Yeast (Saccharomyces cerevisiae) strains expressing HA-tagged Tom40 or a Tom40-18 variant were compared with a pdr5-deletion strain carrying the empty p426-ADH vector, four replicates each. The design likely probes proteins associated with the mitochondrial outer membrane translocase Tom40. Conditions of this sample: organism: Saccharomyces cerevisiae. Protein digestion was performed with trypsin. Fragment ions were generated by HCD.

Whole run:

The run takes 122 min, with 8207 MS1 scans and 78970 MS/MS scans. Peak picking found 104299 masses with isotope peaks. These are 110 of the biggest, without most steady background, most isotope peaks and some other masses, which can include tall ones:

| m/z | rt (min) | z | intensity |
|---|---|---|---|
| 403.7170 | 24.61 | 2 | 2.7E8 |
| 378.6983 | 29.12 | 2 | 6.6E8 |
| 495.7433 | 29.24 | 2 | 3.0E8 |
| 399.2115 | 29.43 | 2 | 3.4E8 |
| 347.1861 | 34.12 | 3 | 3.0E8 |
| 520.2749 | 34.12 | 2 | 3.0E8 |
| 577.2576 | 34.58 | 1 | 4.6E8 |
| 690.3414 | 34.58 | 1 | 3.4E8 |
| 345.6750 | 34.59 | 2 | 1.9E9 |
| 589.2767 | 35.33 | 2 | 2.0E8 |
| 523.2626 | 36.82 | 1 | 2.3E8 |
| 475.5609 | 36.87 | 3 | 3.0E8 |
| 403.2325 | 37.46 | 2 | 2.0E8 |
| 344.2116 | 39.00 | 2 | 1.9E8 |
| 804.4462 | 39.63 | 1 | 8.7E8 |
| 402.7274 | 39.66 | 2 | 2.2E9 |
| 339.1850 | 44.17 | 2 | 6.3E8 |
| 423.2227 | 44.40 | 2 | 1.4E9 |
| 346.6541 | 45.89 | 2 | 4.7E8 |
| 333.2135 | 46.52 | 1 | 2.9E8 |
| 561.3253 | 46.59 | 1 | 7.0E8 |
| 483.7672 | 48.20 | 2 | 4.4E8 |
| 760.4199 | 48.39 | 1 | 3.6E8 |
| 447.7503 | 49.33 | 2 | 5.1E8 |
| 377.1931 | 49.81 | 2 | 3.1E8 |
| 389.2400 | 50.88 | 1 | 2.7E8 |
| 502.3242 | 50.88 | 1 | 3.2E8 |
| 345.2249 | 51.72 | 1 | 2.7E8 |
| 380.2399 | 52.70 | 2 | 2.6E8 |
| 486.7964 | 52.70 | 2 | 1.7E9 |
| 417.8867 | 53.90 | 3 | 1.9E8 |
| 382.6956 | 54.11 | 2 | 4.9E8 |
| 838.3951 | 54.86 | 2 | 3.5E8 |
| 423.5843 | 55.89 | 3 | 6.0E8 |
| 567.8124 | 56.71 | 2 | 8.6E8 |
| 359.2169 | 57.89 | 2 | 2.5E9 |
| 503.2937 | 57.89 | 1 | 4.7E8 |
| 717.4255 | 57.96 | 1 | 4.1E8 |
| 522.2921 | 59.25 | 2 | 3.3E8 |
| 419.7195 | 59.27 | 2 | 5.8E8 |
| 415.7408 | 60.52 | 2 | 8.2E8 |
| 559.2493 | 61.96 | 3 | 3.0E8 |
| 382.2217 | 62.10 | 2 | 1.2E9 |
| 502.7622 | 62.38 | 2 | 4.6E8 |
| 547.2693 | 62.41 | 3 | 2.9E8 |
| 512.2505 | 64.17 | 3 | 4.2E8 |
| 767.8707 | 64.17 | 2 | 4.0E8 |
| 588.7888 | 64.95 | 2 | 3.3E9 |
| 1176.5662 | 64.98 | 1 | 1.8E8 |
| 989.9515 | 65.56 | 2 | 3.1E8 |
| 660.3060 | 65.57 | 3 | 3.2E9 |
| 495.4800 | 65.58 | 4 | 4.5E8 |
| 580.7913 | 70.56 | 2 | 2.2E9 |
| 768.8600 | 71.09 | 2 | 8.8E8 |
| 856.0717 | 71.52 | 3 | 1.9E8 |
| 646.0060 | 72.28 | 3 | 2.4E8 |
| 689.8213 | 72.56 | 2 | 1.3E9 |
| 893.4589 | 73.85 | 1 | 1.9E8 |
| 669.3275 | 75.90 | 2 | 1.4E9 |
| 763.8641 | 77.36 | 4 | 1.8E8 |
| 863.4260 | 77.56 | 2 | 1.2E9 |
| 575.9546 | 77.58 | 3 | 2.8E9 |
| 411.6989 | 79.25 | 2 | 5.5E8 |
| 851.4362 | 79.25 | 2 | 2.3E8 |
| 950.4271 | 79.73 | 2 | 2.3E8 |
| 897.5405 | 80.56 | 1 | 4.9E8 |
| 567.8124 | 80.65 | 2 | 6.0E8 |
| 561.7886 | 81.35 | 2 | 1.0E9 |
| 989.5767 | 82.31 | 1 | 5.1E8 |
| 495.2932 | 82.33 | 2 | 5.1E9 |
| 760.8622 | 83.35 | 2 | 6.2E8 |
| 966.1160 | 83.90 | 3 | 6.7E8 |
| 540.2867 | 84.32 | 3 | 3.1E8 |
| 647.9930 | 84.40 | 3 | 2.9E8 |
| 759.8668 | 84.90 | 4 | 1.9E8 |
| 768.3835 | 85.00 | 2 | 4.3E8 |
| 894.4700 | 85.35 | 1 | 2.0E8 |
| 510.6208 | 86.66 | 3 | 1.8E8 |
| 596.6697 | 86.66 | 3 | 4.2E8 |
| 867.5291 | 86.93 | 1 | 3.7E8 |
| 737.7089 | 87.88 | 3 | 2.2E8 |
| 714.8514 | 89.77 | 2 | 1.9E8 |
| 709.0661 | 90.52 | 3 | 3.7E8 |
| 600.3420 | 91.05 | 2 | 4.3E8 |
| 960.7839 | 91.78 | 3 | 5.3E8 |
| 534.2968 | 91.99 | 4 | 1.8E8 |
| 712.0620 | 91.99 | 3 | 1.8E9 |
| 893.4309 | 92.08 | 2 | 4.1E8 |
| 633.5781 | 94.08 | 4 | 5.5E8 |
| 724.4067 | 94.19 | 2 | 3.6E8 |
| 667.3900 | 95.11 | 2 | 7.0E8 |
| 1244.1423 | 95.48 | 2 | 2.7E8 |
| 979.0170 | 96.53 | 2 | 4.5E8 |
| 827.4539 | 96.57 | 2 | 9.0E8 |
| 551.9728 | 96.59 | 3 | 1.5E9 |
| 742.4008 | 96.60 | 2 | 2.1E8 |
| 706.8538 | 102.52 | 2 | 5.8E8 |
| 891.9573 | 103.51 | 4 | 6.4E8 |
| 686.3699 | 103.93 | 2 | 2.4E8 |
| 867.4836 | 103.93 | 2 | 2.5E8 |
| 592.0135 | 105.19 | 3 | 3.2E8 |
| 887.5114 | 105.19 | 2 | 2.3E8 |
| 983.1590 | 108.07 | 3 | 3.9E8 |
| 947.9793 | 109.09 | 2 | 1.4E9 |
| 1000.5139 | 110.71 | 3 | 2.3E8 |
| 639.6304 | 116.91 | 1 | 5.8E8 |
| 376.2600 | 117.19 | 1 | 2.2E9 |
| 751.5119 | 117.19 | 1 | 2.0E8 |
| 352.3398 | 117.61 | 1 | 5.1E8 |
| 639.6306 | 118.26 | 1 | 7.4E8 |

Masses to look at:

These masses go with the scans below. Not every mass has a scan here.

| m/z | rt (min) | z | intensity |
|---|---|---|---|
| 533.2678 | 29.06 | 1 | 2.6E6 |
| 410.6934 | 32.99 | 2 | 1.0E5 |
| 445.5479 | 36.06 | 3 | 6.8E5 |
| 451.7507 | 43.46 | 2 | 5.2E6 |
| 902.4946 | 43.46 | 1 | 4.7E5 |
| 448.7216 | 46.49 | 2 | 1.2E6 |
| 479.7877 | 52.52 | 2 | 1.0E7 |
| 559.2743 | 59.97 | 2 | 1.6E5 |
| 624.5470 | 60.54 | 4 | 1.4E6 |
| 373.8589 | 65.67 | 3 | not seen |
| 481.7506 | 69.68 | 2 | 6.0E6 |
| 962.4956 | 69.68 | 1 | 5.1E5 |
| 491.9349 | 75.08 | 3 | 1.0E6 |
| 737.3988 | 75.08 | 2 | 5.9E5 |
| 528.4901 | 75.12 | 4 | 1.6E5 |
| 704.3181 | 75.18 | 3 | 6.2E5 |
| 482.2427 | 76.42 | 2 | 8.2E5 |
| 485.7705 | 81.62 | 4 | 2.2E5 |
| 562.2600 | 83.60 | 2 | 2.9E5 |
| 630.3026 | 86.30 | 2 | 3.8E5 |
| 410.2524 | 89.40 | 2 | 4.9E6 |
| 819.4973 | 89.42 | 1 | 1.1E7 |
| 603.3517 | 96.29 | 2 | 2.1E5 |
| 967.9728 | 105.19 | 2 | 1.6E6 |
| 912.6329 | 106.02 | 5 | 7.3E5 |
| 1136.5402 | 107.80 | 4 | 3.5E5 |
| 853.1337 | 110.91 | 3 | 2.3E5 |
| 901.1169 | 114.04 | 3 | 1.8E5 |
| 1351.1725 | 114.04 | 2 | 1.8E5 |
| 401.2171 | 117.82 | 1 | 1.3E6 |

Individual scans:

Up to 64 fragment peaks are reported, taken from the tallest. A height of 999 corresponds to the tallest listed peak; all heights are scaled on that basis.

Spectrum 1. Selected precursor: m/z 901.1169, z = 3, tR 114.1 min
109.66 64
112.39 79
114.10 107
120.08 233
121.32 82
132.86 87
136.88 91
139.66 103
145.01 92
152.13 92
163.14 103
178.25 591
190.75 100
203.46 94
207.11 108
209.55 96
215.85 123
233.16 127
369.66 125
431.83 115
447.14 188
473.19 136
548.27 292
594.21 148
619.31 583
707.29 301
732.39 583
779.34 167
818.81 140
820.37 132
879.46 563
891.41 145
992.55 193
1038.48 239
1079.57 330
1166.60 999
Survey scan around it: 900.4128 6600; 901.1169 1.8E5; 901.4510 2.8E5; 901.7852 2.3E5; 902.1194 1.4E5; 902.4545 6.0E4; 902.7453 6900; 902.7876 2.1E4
What it could be:
#1 FSDDEIIAFLNNGVSSLFIASQDAK [0.99]
Peak annotations:
120.08,Imm-F
207.11,a2
447.14,int SDDE
473.19,int DDEI
548.27,y5
594.21,b5
619.31,y6
707.29,b6
732.39,y7
820.37,b7
879.46,y8
891.41,b8
992.55,y9
1038.48,b9
1079.57,y10
1166.60,y11

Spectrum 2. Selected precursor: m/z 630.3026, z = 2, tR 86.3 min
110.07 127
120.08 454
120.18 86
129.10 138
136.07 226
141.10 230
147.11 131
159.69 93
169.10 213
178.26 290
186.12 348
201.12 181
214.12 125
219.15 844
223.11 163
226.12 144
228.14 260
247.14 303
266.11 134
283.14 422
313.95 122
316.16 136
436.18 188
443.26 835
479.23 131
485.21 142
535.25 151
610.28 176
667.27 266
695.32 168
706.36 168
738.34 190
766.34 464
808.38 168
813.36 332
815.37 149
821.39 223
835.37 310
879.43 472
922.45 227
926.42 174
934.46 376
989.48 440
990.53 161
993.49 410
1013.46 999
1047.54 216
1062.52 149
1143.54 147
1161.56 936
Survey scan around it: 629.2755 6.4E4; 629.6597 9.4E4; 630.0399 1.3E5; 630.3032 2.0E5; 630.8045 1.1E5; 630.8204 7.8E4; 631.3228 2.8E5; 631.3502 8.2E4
What it could be:
#1 FVSLYDVC[+71.0371]DK [0.90]
Peak annotations:
120.08,Imm-F
129.10,y1-H2O
136.07,Imm-Y
147.11,y1
219.15,a2
247.14,b2
316.16,b3-H2O
436.18,y3
535.25,y4
813.36,y6
926.42,y7
1013.46,y8

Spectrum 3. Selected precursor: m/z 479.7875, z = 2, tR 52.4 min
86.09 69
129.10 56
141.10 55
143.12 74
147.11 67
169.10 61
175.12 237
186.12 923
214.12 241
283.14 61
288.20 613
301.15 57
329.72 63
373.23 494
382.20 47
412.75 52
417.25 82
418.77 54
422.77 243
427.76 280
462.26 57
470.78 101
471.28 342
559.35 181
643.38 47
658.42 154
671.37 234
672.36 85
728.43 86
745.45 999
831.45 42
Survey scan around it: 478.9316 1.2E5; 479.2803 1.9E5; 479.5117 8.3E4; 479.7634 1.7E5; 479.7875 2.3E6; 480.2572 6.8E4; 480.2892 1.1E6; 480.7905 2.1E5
What it could be:
#1 NVSVK[Methyl]EIR [0.90]
Peak annotations:
86.09,Imm-L/I
175.12,y1
186.12,a2
214.12,b2
283.14,b3-H2O
288.20,y2
301.15,b3
329.72,y5++
373.23,y6++
382.20,b4-H2O
417.25,y3
422.77,y7++
470.78,parent-H2O++
471.28,parent-NH3++
559.35,y4
658.42,y5
671.37,b6
728.43,y6-NH3
745.45,y6

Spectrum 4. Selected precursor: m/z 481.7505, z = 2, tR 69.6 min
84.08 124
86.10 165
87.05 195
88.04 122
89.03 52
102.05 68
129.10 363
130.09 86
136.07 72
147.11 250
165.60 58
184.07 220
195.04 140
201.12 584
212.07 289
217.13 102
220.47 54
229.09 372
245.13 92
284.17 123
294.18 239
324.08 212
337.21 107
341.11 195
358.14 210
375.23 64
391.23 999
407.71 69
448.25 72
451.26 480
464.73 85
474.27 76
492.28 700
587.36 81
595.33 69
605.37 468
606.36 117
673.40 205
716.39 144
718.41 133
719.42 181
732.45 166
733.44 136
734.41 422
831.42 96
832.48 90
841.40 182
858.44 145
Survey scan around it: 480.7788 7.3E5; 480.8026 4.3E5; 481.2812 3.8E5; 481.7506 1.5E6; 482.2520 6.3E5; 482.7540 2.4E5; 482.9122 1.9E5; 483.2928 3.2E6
What it could be:
#1 NNEITPFK [0.99]
Peak annotations:
84.08,Imm-K-NH3
86.10,Imm-L/I
87.05,a1
102.05,Imm-E
129.10,y1-H2O
130.09,y1-NH3
147.11,y1
212.07,b2-NH3
217.13,int PF-CO
229.09,b2
245.13,int PF
294.18,y2
341.11,b3-NH3
358.14,b3
391.23,y3
474.27,y4-H2O
492.28,y4
587.36,y5-H2O
605.37,y5
716.39,y6-H2O
734.41,y6
831.42,y7-NH3

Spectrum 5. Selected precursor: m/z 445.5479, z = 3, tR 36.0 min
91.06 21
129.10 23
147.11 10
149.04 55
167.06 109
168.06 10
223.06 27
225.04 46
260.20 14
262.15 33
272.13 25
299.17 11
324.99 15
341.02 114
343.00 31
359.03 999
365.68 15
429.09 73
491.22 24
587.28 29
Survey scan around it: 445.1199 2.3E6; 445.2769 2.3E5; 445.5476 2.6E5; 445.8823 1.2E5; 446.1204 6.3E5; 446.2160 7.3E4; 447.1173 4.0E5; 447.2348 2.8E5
What it could be:
#1 RN[Deamidated]LSDEKNDSR [0.40]
Peak annotations:
262.15,y2
272.13,b2
365.68,y6-H2O++
491.22,y4
587.28,b5

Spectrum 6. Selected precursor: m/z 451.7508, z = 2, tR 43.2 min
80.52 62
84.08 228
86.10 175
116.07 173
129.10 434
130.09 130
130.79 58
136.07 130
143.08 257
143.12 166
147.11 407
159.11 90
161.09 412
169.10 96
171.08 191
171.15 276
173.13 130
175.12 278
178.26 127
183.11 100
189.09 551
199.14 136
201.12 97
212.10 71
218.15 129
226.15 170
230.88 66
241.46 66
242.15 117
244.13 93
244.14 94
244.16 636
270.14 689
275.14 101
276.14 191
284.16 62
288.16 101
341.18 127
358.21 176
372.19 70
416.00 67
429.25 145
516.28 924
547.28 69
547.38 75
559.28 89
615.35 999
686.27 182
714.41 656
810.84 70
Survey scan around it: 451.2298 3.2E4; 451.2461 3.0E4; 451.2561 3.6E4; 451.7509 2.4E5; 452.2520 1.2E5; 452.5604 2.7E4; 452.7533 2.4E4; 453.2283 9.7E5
What it could be:
#1 STVVSANPK [0.99]
Peak annotations:
84.08,Imm-K-NH3
129.10,y1-H2O
130.09,y1-NH3
147.11,y1
161.09,a2
171.08,b2-H2O
171.15,int VV-CO
173.13,int TV-CO
183.11,int TV-H2O
189.09,b2
199.14,int VV
201.12,int TV
212.10,int NP
226.15,y2-H2O
244.16,y2
270.14,b3-H2O
288.16,b3
341.18,y3-NH3
358.21,y3
372.19,int VSAN
429.25,y4
516.28,y5
615.35,y6
714.41,y7

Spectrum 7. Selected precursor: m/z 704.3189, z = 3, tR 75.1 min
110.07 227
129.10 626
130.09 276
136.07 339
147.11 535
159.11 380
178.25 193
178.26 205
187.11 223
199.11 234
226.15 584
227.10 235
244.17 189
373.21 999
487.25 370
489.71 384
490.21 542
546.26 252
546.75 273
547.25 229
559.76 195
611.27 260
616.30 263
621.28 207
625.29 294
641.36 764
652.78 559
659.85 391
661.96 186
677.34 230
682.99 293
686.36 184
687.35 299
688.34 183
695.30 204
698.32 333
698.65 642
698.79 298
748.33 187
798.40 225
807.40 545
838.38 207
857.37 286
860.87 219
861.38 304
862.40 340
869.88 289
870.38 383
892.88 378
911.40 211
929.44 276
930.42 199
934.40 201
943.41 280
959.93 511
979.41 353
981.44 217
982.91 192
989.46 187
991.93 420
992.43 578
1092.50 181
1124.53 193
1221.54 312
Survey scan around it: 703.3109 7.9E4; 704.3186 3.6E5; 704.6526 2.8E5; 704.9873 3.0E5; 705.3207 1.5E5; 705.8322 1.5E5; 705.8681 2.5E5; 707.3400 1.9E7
What it could be:
#1 KPTAFFDC[+71.0371]HMM[+15.9949]VENPEK [0.85]
Peak annotations:
110.07,Imm-H
129.10,y1-H2O
130.09,y1-NH3
147.11,y1
187.11,y3++
199.11,int PT
226.15,b2
227.10,int PE
373.21,y3
487.25,y4
559.76,b9++
616.30,y5
625.29,b10++
652.78,y10++
698.32,parent-H2O+++
698.65,parent-NH3+++
698.79,b11++
748.33,b12++
798.40,y7-CH4SO
807.40,b7
857.37,y13++
860.87,b14-H2O++
861.38,b14-H2O++ M+1
862.40,y7
869.88,b14++
870.38,b14++ M+1
892.88,y14++
911.40,y15-CH4SO++
929.44,y8-CH4SO
934.40,y15-H2O++
943.41,y15++
959.93,y16-CH4SO++
981.44,b8
982.91,b16++
991.93,y16++
992.43,y16++ M+1

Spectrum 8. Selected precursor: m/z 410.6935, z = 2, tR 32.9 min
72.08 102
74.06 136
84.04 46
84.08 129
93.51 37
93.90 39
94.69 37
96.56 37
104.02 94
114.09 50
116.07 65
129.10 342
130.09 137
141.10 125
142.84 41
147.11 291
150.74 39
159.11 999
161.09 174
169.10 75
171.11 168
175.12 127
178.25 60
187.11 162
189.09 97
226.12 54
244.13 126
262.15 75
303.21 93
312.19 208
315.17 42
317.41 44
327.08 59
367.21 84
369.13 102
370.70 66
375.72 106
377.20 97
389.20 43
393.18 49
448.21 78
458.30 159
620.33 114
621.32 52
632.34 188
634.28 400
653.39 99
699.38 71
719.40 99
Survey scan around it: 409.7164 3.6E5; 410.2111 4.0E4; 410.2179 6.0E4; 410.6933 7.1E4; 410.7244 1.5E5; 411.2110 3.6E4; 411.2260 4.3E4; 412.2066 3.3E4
What it could be:
#1 SVGEGESR [0.95]
Peak annotations:
72.08,Imm-V
84.04,Imm-E-H2O
159.11,a2
169.10,b2-H2O
175.12,y1
187.11,b2
226.12,b3-H2O
244.13,b3
262.15,y2
448.21,y4
634.28,y6

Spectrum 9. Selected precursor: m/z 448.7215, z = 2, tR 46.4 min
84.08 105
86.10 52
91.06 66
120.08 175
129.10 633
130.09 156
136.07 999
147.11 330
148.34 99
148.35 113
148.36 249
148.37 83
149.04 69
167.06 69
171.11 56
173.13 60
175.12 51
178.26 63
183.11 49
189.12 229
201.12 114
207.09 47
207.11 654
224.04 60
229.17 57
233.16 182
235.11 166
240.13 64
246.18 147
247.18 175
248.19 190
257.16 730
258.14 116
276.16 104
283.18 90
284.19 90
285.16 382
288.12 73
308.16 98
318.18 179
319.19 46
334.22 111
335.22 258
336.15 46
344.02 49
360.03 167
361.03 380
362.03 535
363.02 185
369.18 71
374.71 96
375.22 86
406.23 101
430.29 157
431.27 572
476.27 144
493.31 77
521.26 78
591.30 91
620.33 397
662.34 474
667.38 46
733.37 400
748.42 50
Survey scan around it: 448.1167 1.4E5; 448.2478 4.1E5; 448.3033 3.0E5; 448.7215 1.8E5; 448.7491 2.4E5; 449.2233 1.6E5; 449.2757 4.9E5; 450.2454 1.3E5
What it could be:
#1 YAADTVEK [0.99]
Peak annotations:
84.08,Imm-K-NH3
129.10,y1-H2O
130.09,y1-NH3
136.07,Imm-Y
147.11,y1
207.11,a2
235.11,b2
258.14,y2-H2O
276.16,y2
288.12,int ADT
375.22,y3
476.27,y4
591.30,y5
662.34,y6
733.37,y7
Looks chimeric with: FKVDSTAK/2 at m/z 448.25, with y4 406.23, y5 521.26, y6 620.33, y7 748.42

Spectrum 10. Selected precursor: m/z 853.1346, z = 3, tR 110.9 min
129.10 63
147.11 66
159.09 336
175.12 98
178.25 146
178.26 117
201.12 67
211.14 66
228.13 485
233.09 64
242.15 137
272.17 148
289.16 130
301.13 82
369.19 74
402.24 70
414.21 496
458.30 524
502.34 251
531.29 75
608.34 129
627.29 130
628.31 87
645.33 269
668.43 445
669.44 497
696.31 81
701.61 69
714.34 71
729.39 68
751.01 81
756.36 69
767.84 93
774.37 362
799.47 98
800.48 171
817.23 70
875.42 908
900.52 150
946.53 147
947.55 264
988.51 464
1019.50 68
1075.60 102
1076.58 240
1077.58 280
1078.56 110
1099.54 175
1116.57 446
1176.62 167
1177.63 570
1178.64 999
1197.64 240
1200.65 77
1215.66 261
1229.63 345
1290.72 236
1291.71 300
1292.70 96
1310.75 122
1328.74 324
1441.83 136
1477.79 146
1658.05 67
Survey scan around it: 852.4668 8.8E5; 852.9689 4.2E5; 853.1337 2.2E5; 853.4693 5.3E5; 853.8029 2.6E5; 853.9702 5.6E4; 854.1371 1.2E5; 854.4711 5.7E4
What it could be:
#1 KLFLPSVDLDSILQLTENELNR [0.99]
Peak annotations:
175.12,y1
289.16,y2
402.24,y3
502.34,b4
531.29,y4
608.34,b11++
628.31,y5-NH3
645.33,y5
756.36,y6-H2O
774.37,y6
875.42,y7
900.52,b8
988.51,y8
1099.54,y9-NH3
1116.57,y9
1197.64,b11-H2O
1215.66,b11
1328.74,b12
1441.83,b13

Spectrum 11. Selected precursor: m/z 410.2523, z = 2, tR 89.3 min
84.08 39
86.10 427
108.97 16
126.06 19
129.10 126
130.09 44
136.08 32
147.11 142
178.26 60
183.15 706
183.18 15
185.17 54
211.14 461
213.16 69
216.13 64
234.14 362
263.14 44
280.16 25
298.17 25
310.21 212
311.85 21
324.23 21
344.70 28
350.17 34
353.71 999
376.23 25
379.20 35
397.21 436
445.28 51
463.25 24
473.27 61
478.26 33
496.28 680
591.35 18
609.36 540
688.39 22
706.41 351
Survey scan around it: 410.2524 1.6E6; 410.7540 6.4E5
What it could be:
#1 LPIVYSK [0.99]
Peak annotations:
84.08,Imm-K-NH3
86.10,Imm-L/I
129.10,y1-H2O
130.09,y1-NH3
136.08,Imm-Y
147.11,y1
183.15,a2
185.17,int IV-CO
211.14,b2
213.16,int IV
216.13,y2-H2O
234.14,y2
263.14,int VY
310.21,int PIV
324.23,b3
344.70,y6-H2O++
350.17,int VYS
353.71,y6++
379.20,y3-H2O
397.21,y3
496.28,y4
591.35,y5-H2O
609.36,y5
706.41,y6

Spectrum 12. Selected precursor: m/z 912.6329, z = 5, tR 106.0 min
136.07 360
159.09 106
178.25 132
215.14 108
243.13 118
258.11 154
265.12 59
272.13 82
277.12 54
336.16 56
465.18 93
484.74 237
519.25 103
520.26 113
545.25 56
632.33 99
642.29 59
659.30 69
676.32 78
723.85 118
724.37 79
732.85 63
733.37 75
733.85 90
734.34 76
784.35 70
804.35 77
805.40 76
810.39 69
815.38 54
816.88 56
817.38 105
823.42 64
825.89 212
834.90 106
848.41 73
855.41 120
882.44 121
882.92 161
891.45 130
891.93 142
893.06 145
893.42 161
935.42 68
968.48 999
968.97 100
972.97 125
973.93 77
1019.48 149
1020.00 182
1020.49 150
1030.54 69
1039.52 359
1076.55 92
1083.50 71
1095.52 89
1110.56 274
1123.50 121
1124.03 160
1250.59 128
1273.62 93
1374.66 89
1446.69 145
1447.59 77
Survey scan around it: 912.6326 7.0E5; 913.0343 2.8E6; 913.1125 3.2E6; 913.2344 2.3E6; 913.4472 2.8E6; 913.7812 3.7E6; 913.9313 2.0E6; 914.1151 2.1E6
What it could be:
#1 RDPQSHLNQFQDTTIYWDYLTLNPESIHQITYM[Oxidation]FGDR [0.90]
Peak annotations:
136.07,Imm-Y
159.09,Imm-W
272.13,b2
642.29,y10++
676.32,b11++
733.85,b12++
784.35,b13++
804.35,y6
810.39,y20+++
817.38,b7-NH3
825.89,b14-H2O++
834.90,b14++
855.41,y14++
882.44,b15-H2O++
882.92,b15-NH3++
968.97,y16++
972.97,b16++
1019.48,y17++
1123.50,b18++
Looks chimeric with: LEFELTDSLSDITYAAPYQNVGYK/3 at m/z 913.11, with b2 243.13, b4 519.25, b5 632.33, y8 968.48, y9 1039.52, y10 1110.56, y11 1273.62, y12 1374.66

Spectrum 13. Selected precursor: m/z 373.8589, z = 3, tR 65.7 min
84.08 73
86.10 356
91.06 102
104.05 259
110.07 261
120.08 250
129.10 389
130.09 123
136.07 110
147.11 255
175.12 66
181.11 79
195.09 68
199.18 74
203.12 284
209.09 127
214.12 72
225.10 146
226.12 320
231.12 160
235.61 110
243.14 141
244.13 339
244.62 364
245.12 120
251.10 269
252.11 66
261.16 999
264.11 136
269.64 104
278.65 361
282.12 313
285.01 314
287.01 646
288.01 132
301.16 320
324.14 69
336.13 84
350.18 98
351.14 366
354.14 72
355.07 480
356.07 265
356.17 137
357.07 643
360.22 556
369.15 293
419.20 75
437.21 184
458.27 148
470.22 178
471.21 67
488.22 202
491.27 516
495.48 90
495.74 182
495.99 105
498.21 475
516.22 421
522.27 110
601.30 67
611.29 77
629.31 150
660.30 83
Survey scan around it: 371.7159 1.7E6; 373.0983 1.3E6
What it could be:
#1 SGHSFIMVNK [0.99]
Peak annotations:
84.08,Imm-K-NH3
86.10,Imm-L/I
104.05,Imm-M
110.07,Imm-H
120.08,Imm-F
129.10,y1-H2O
130.09,y1-NH3
147.11,y1
195.09,int GH
203.12,int MV-CO
214.12,int VN
225.10,int HS
231.12,int MV
243.14,y2-H2O
244.13,y2-NH3
261.16,y2
264.11,b3-H2O
282.12,b3
351.14,b4-H2O
360.22,y3
369.15,b4
488.22,a5
491.27,y4
498.21,b5-H2O
516.22,b5
611.29,b6-H2O
629.31,b6

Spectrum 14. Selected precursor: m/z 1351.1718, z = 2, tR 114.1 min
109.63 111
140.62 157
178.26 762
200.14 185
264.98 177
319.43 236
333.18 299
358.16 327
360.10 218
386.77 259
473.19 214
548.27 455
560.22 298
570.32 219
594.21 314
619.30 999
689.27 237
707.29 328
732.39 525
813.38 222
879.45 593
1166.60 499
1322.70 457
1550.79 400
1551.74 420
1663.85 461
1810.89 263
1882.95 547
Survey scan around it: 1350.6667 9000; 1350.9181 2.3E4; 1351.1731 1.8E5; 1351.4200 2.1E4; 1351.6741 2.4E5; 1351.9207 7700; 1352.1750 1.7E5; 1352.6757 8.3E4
The same neutral mass as scan 1, at another charge and at about the same time. Recurring here: that scan's b5, b6, y5, y6, y7, y8 and y11.
What it could be:
#1 FSDDEIIAFLNNGVSSLFIASQDAK [0.90]
Peak annotations:
333.18,y3
358.16,int DEI
360.10,int DDE
473.19,int DDEI
548.27,y5
594.21,b5
619.30,y6
689.27,b6-H2O
707.29,b6
732.39,y7
879.45,y8
1166.60,y11
1322.70,y13
1550.79,y15
1663.85,y16

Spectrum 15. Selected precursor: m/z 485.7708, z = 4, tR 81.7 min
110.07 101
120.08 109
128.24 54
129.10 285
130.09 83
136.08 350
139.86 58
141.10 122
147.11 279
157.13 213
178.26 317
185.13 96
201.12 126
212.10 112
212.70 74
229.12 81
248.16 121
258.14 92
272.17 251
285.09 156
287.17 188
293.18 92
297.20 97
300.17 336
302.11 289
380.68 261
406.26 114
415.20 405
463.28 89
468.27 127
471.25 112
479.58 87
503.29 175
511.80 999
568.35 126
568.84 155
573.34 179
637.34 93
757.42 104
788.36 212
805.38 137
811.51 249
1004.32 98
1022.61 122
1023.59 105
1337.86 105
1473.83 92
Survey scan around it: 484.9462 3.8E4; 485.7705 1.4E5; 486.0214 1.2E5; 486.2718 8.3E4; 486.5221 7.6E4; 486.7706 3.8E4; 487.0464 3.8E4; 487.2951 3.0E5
What it could be:
#1 NKEVNGYIPNHLISLTK [0.90]
Peak annotations:
110.07,Imm-H
129.10,y1-H2O
130.09,y1-NH3
136.08,Imm-Y
147.11,y1
201.12,int IS
212.10,int PN
229.12,int EV
248.16,y2
258.14,int KE
272.17,y5-H2O++
406.26,y7++
463.28,y8++
471.25,b4
503.29,y9-NH3++
511.80,y9++
568.35,y10++
788.36,b7-NH3
805.38,b7
811.51,y7
1022.61,y9

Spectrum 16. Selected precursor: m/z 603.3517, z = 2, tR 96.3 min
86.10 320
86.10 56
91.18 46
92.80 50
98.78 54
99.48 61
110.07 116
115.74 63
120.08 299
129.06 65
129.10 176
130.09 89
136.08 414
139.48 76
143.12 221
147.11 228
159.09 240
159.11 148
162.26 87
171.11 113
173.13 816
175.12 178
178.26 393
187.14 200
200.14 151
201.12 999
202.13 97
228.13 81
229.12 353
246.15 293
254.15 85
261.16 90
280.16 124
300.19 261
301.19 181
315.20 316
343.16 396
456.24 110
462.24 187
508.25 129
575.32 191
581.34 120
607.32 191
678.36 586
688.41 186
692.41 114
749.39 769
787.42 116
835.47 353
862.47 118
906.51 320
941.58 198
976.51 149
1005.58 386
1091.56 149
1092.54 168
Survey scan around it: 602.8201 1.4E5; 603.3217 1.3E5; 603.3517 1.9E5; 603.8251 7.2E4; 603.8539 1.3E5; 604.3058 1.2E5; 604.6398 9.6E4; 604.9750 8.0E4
What it could be:
#1 TVVAFLIM[Oxidation]PAK [0.99]
Peak annotations:
86.10,Imm-L/I
120.08,Imm-F
129.10,y1-H2O
130.09,y1-NH3
147.11,y1
173.13,a2
200.14,y2-H2O
201.12,b2
300.19,b3
315.20,y3
462.24,y4
575.32,y5
688.41,y6
835.47,y7
906.51,y8
941.58,y9-CH4SO
1005.58,y9

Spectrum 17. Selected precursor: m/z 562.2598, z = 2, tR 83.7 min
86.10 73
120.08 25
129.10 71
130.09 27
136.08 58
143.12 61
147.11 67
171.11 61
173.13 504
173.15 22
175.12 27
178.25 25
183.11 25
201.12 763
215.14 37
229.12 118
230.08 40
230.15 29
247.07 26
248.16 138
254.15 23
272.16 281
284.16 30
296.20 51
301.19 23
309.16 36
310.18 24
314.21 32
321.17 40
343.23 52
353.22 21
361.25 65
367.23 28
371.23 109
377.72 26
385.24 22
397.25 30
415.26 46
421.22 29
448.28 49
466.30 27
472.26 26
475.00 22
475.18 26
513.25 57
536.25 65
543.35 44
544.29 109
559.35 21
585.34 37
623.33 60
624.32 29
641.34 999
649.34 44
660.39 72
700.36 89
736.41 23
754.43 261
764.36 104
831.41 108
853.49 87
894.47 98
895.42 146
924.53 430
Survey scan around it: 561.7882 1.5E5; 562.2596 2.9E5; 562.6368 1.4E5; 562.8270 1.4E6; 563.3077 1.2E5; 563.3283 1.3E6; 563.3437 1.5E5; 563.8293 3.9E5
What it could be:
#1 DIMDIDVM[Oxidation]R [0.99]
Peak annotations:
86.10,Imm-L/I
175.12,y1
201.12,a2
229.12,b2
421.22,y3
475.18,b4
536.25,y4
585.34,y5-CH4SO
649.34,y5
700.36,y6-CH4SO
764.36,y6
831.41,y7-CH4SO
895.42,y7

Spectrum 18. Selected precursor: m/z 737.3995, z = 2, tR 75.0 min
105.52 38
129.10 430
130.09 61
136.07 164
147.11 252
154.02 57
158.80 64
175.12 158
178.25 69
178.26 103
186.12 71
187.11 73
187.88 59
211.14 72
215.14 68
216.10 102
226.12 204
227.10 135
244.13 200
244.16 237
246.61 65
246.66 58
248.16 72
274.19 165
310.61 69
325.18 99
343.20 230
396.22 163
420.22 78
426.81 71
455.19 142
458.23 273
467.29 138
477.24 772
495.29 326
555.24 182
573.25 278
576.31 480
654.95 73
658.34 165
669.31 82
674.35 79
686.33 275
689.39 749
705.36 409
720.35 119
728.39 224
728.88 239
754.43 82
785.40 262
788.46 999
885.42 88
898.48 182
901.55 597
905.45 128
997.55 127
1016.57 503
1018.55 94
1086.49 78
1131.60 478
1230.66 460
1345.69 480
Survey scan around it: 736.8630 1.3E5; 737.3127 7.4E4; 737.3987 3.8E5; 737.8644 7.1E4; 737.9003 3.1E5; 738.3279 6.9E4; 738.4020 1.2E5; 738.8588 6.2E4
What it could be:
#1 KDVDDIVLVGGSTR [0.99]
Peak annotations:
175.12,y1
226.12,b2-H2O
227.10,b2-NH3
244.13,b2
325.18,b3-H2O
343.20,b3
420.22,y4
458.23,b4
477.24,y5
555.24,b5-H2O
573.25,b5
576.31,y6
658.34,a6
669.31,b6-NH3
686.33,b6
689.39,y7
728.39,parent-H2O++
728.88,parent-NH3++
785.40,b7
788.46,y8
898.48,b8
901.55,y9
997.55,b9
1016.57,y10
1131.60,y11
1230.66,y12
1345.69,y13

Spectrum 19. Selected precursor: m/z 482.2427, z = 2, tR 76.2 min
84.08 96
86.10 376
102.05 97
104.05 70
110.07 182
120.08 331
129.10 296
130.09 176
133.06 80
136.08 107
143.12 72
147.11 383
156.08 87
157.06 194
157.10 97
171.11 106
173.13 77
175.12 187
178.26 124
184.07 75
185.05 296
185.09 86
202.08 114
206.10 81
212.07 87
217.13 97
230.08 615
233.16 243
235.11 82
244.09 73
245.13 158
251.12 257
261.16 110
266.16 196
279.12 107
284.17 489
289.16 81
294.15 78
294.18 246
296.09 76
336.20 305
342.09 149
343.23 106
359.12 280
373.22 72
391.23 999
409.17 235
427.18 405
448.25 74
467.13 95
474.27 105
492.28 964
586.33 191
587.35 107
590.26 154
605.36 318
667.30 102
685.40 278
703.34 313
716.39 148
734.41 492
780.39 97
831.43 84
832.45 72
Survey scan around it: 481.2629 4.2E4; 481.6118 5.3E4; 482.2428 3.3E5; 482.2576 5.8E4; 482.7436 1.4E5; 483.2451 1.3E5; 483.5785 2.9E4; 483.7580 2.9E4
Relative to scan 4, the neutral mass is about 0.98 Da heavier. The peaks in common include scan 4's y1, y2, y3, y4, y5 and y6. Moved by the same mass: that scan's b2 to 230.08, b3 to 359.12.
What it could be:
#1 N[Deamidated]NEITPFK [0.60]
#2 NN[Deamidated]EITPFK [0.35]
Localization is not certain.
Peak annotations, assuming the first:
84.08,Imm-K-NH3
86.10,Imm-L/I
102.05,Imm-E
120.08,Imm-F
129.10,y1-H2O
130.09,y1-NH3
147.11,y1
202.08,a2
212.07,b2-H2O
217.13,int PF-CO
230.08,b2
244.09,int NE
245.13,int PF
294.18,y2
342.09,b3-NH3
359.12,b3
373.22,y3-H2O
391.23,y3
474.27,y4-H2O
492.28,y4
605.36,y5
716.39,y6-H2O
734.41,y6
831.43,y7-NH3

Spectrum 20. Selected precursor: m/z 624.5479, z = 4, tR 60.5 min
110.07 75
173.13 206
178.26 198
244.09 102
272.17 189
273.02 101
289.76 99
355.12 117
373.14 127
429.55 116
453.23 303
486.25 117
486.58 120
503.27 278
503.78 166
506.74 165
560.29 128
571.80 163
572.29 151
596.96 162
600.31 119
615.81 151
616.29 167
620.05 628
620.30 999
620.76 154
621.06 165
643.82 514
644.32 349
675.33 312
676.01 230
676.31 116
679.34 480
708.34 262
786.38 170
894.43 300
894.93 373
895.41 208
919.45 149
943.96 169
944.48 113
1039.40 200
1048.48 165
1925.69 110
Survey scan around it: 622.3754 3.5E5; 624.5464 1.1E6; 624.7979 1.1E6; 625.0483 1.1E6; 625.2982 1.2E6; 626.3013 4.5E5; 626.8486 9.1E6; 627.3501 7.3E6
What it could be:
#1 EENVHVSEDVAGSHGSFTNARPR [0.99]
Peak annotations:
110.07,Imm-H
244.09,int EN
272.17,y2
355.12,b3-H2O
373.14,b3
429.55,y12+++
453.23,y13+++
486.25,y14+++
486.58,y14+++ M+1
503.27,y9++
571.80,y10++
620.05,parent-H2O++++
620.30,parent-NH3++++
643.82,y12++
675.33,y19+++
679.34,y13++
708.34,b6
786.38,y15++
894.43,y17++
894.93,y17++ M+1
943.96,y18++

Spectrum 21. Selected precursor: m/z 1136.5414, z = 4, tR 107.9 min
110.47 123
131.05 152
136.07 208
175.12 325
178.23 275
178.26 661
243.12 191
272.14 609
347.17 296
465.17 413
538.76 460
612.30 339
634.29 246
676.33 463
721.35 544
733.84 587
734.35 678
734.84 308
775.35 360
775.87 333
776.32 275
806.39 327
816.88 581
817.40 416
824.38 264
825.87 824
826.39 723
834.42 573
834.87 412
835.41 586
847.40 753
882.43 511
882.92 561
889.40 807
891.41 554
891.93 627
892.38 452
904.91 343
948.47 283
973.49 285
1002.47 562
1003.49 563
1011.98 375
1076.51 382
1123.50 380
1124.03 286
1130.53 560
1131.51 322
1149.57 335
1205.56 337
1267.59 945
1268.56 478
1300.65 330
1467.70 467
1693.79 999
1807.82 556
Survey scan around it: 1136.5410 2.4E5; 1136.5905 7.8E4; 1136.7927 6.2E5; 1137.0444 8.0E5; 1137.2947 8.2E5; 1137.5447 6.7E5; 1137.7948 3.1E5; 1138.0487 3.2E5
Against scan 12, the neutral mass is about 15.99 Da lighter. Shared peaks include that scan's b2, b11++, b12++ and b18++. Shifted by that mass, divided by the ion's charge: that scan's y10++ to 634.29, y14++ to 847.40.
What it could be:
#1 RDPQSHLNQFQDTTIYWDYLTLNPESIHQITYMFGDR [0.90]
Peak annotations:
136.07,Imm-Y
175.12,y1
272.14,b2
347.17,y3
538.76,b9++
612.30,b10++
634.29,y10++
676.33,b11++
733.84,b12++
734.35,y12++
775.35,b13-H2O++
817.40,b7-NH3
825.87,b14-H2O++
826.39,b14-NH3++
834.42,b7
847.40,y14++
882.43,b15-H2O++
882.92,b15-NH3++
889.40,y7
948.47,b8
1002.47,y8
1076.51,b9
1123.50,b18++
1130.53,y9
1149.57,y19++
1267.59,y10
1467.70,y12
1693.79,y14
1807.82,y15

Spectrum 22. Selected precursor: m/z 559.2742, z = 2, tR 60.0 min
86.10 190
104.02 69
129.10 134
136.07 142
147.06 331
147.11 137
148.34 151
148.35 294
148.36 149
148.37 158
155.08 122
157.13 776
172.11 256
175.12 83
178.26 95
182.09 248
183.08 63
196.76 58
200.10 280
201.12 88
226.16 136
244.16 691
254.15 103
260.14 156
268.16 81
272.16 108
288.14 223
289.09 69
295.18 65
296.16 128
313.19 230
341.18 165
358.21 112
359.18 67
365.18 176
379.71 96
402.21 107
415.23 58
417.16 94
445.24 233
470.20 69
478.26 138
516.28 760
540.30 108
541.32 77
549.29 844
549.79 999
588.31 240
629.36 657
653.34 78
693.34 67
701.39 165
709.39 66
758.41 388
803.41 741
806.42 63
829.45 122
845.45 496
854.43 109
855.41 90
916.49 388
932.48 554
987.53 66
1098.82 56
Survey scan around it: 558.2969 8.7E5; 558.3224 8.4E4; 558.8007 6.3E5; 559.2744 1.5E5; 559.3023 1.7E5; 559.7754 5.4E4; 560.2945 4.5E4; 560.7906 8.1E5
What it could be:
#1 NC[+71.0371]QIGENIR [0.90]
Peak annotations:
86.10,Imm-L/I
175.12,y1
289.09,b2
415.23,y7++
417.16,b3
588.31,y5
701.39,y6
829.45,y7

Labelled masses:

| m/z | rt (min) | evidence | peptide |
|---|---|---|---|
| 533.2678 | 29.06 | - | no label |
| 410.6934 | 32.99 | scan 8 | SVGEGESR |
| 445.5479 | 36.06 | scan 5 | RN[Deamidated]LSDEKNDSR (only a guess) |
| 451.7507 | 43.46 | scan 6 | STVVSANPK |
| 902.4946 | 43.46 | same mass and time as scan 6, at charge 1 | STVVSANPK |
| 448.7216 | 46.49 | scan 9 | YAADTVEK |
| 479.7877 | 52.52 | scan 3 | NVSVK[Methyl]EIR |
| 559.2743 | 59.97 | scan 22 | NC[+71.0371]QIGENIR |
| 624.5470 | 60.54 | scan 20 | EENVHVSEDVAGSHGSFTNARPR |
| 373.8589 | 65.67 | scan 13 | SGHSFIMVNK |
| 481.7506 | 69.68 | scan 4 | NNEITPFK |
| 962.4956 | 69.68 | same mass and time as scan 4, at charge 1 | NNEITPFK |
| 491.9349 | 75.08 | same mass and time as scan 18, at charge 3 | KDVDDIVLVGGSTR |
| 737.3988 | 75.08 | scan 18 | KDVDDIVLVGGSTR |
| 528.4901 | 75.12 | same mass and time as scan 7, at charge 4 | KPTAFFDC[+71.0371]HMM[+15.9949]VENPEK |
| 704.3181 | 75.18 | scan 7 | KPTAFFDC[+71.0371]HMM[+15.9949]VENPEK |
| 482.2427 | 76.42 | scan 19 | N[Deamidated]NEITPFK (site uncertain) |
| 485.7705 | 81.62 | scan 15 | NKEVNGYIPNHLISLTK |
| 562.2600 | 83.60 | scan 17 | DIMDIDVM[Oxidation]R |
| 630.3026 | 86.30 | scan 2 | FVSLYDVC[+71.0371]DK |
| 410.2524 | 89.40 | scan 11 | LPIVYSK |
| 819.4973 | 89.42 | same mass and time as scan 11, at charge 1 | LPIVYSK |
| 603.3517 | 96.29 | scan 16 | TVVAFLIM[Oxidation]PAK |
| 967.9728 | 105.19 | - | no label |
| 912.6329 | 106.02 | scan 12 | RDPQSHLNQFQDTTIYWDYLTLNPESIHQITYM[Oxidation]FGDR |
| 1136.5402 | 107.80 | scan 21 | RDPQSHLNQFQDTTIYWDYLTLNPESIHQITYMFGDR |
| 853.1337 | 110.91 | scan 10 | KLFLPSVDLDSILQLTENELNR |
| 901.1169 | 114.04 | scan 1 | FSDDEIIAFLNNGVSSLFIASQDAK |
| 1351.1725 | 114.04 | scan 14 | FSDDEIIAFLNNGVSSLFIASQDAK |
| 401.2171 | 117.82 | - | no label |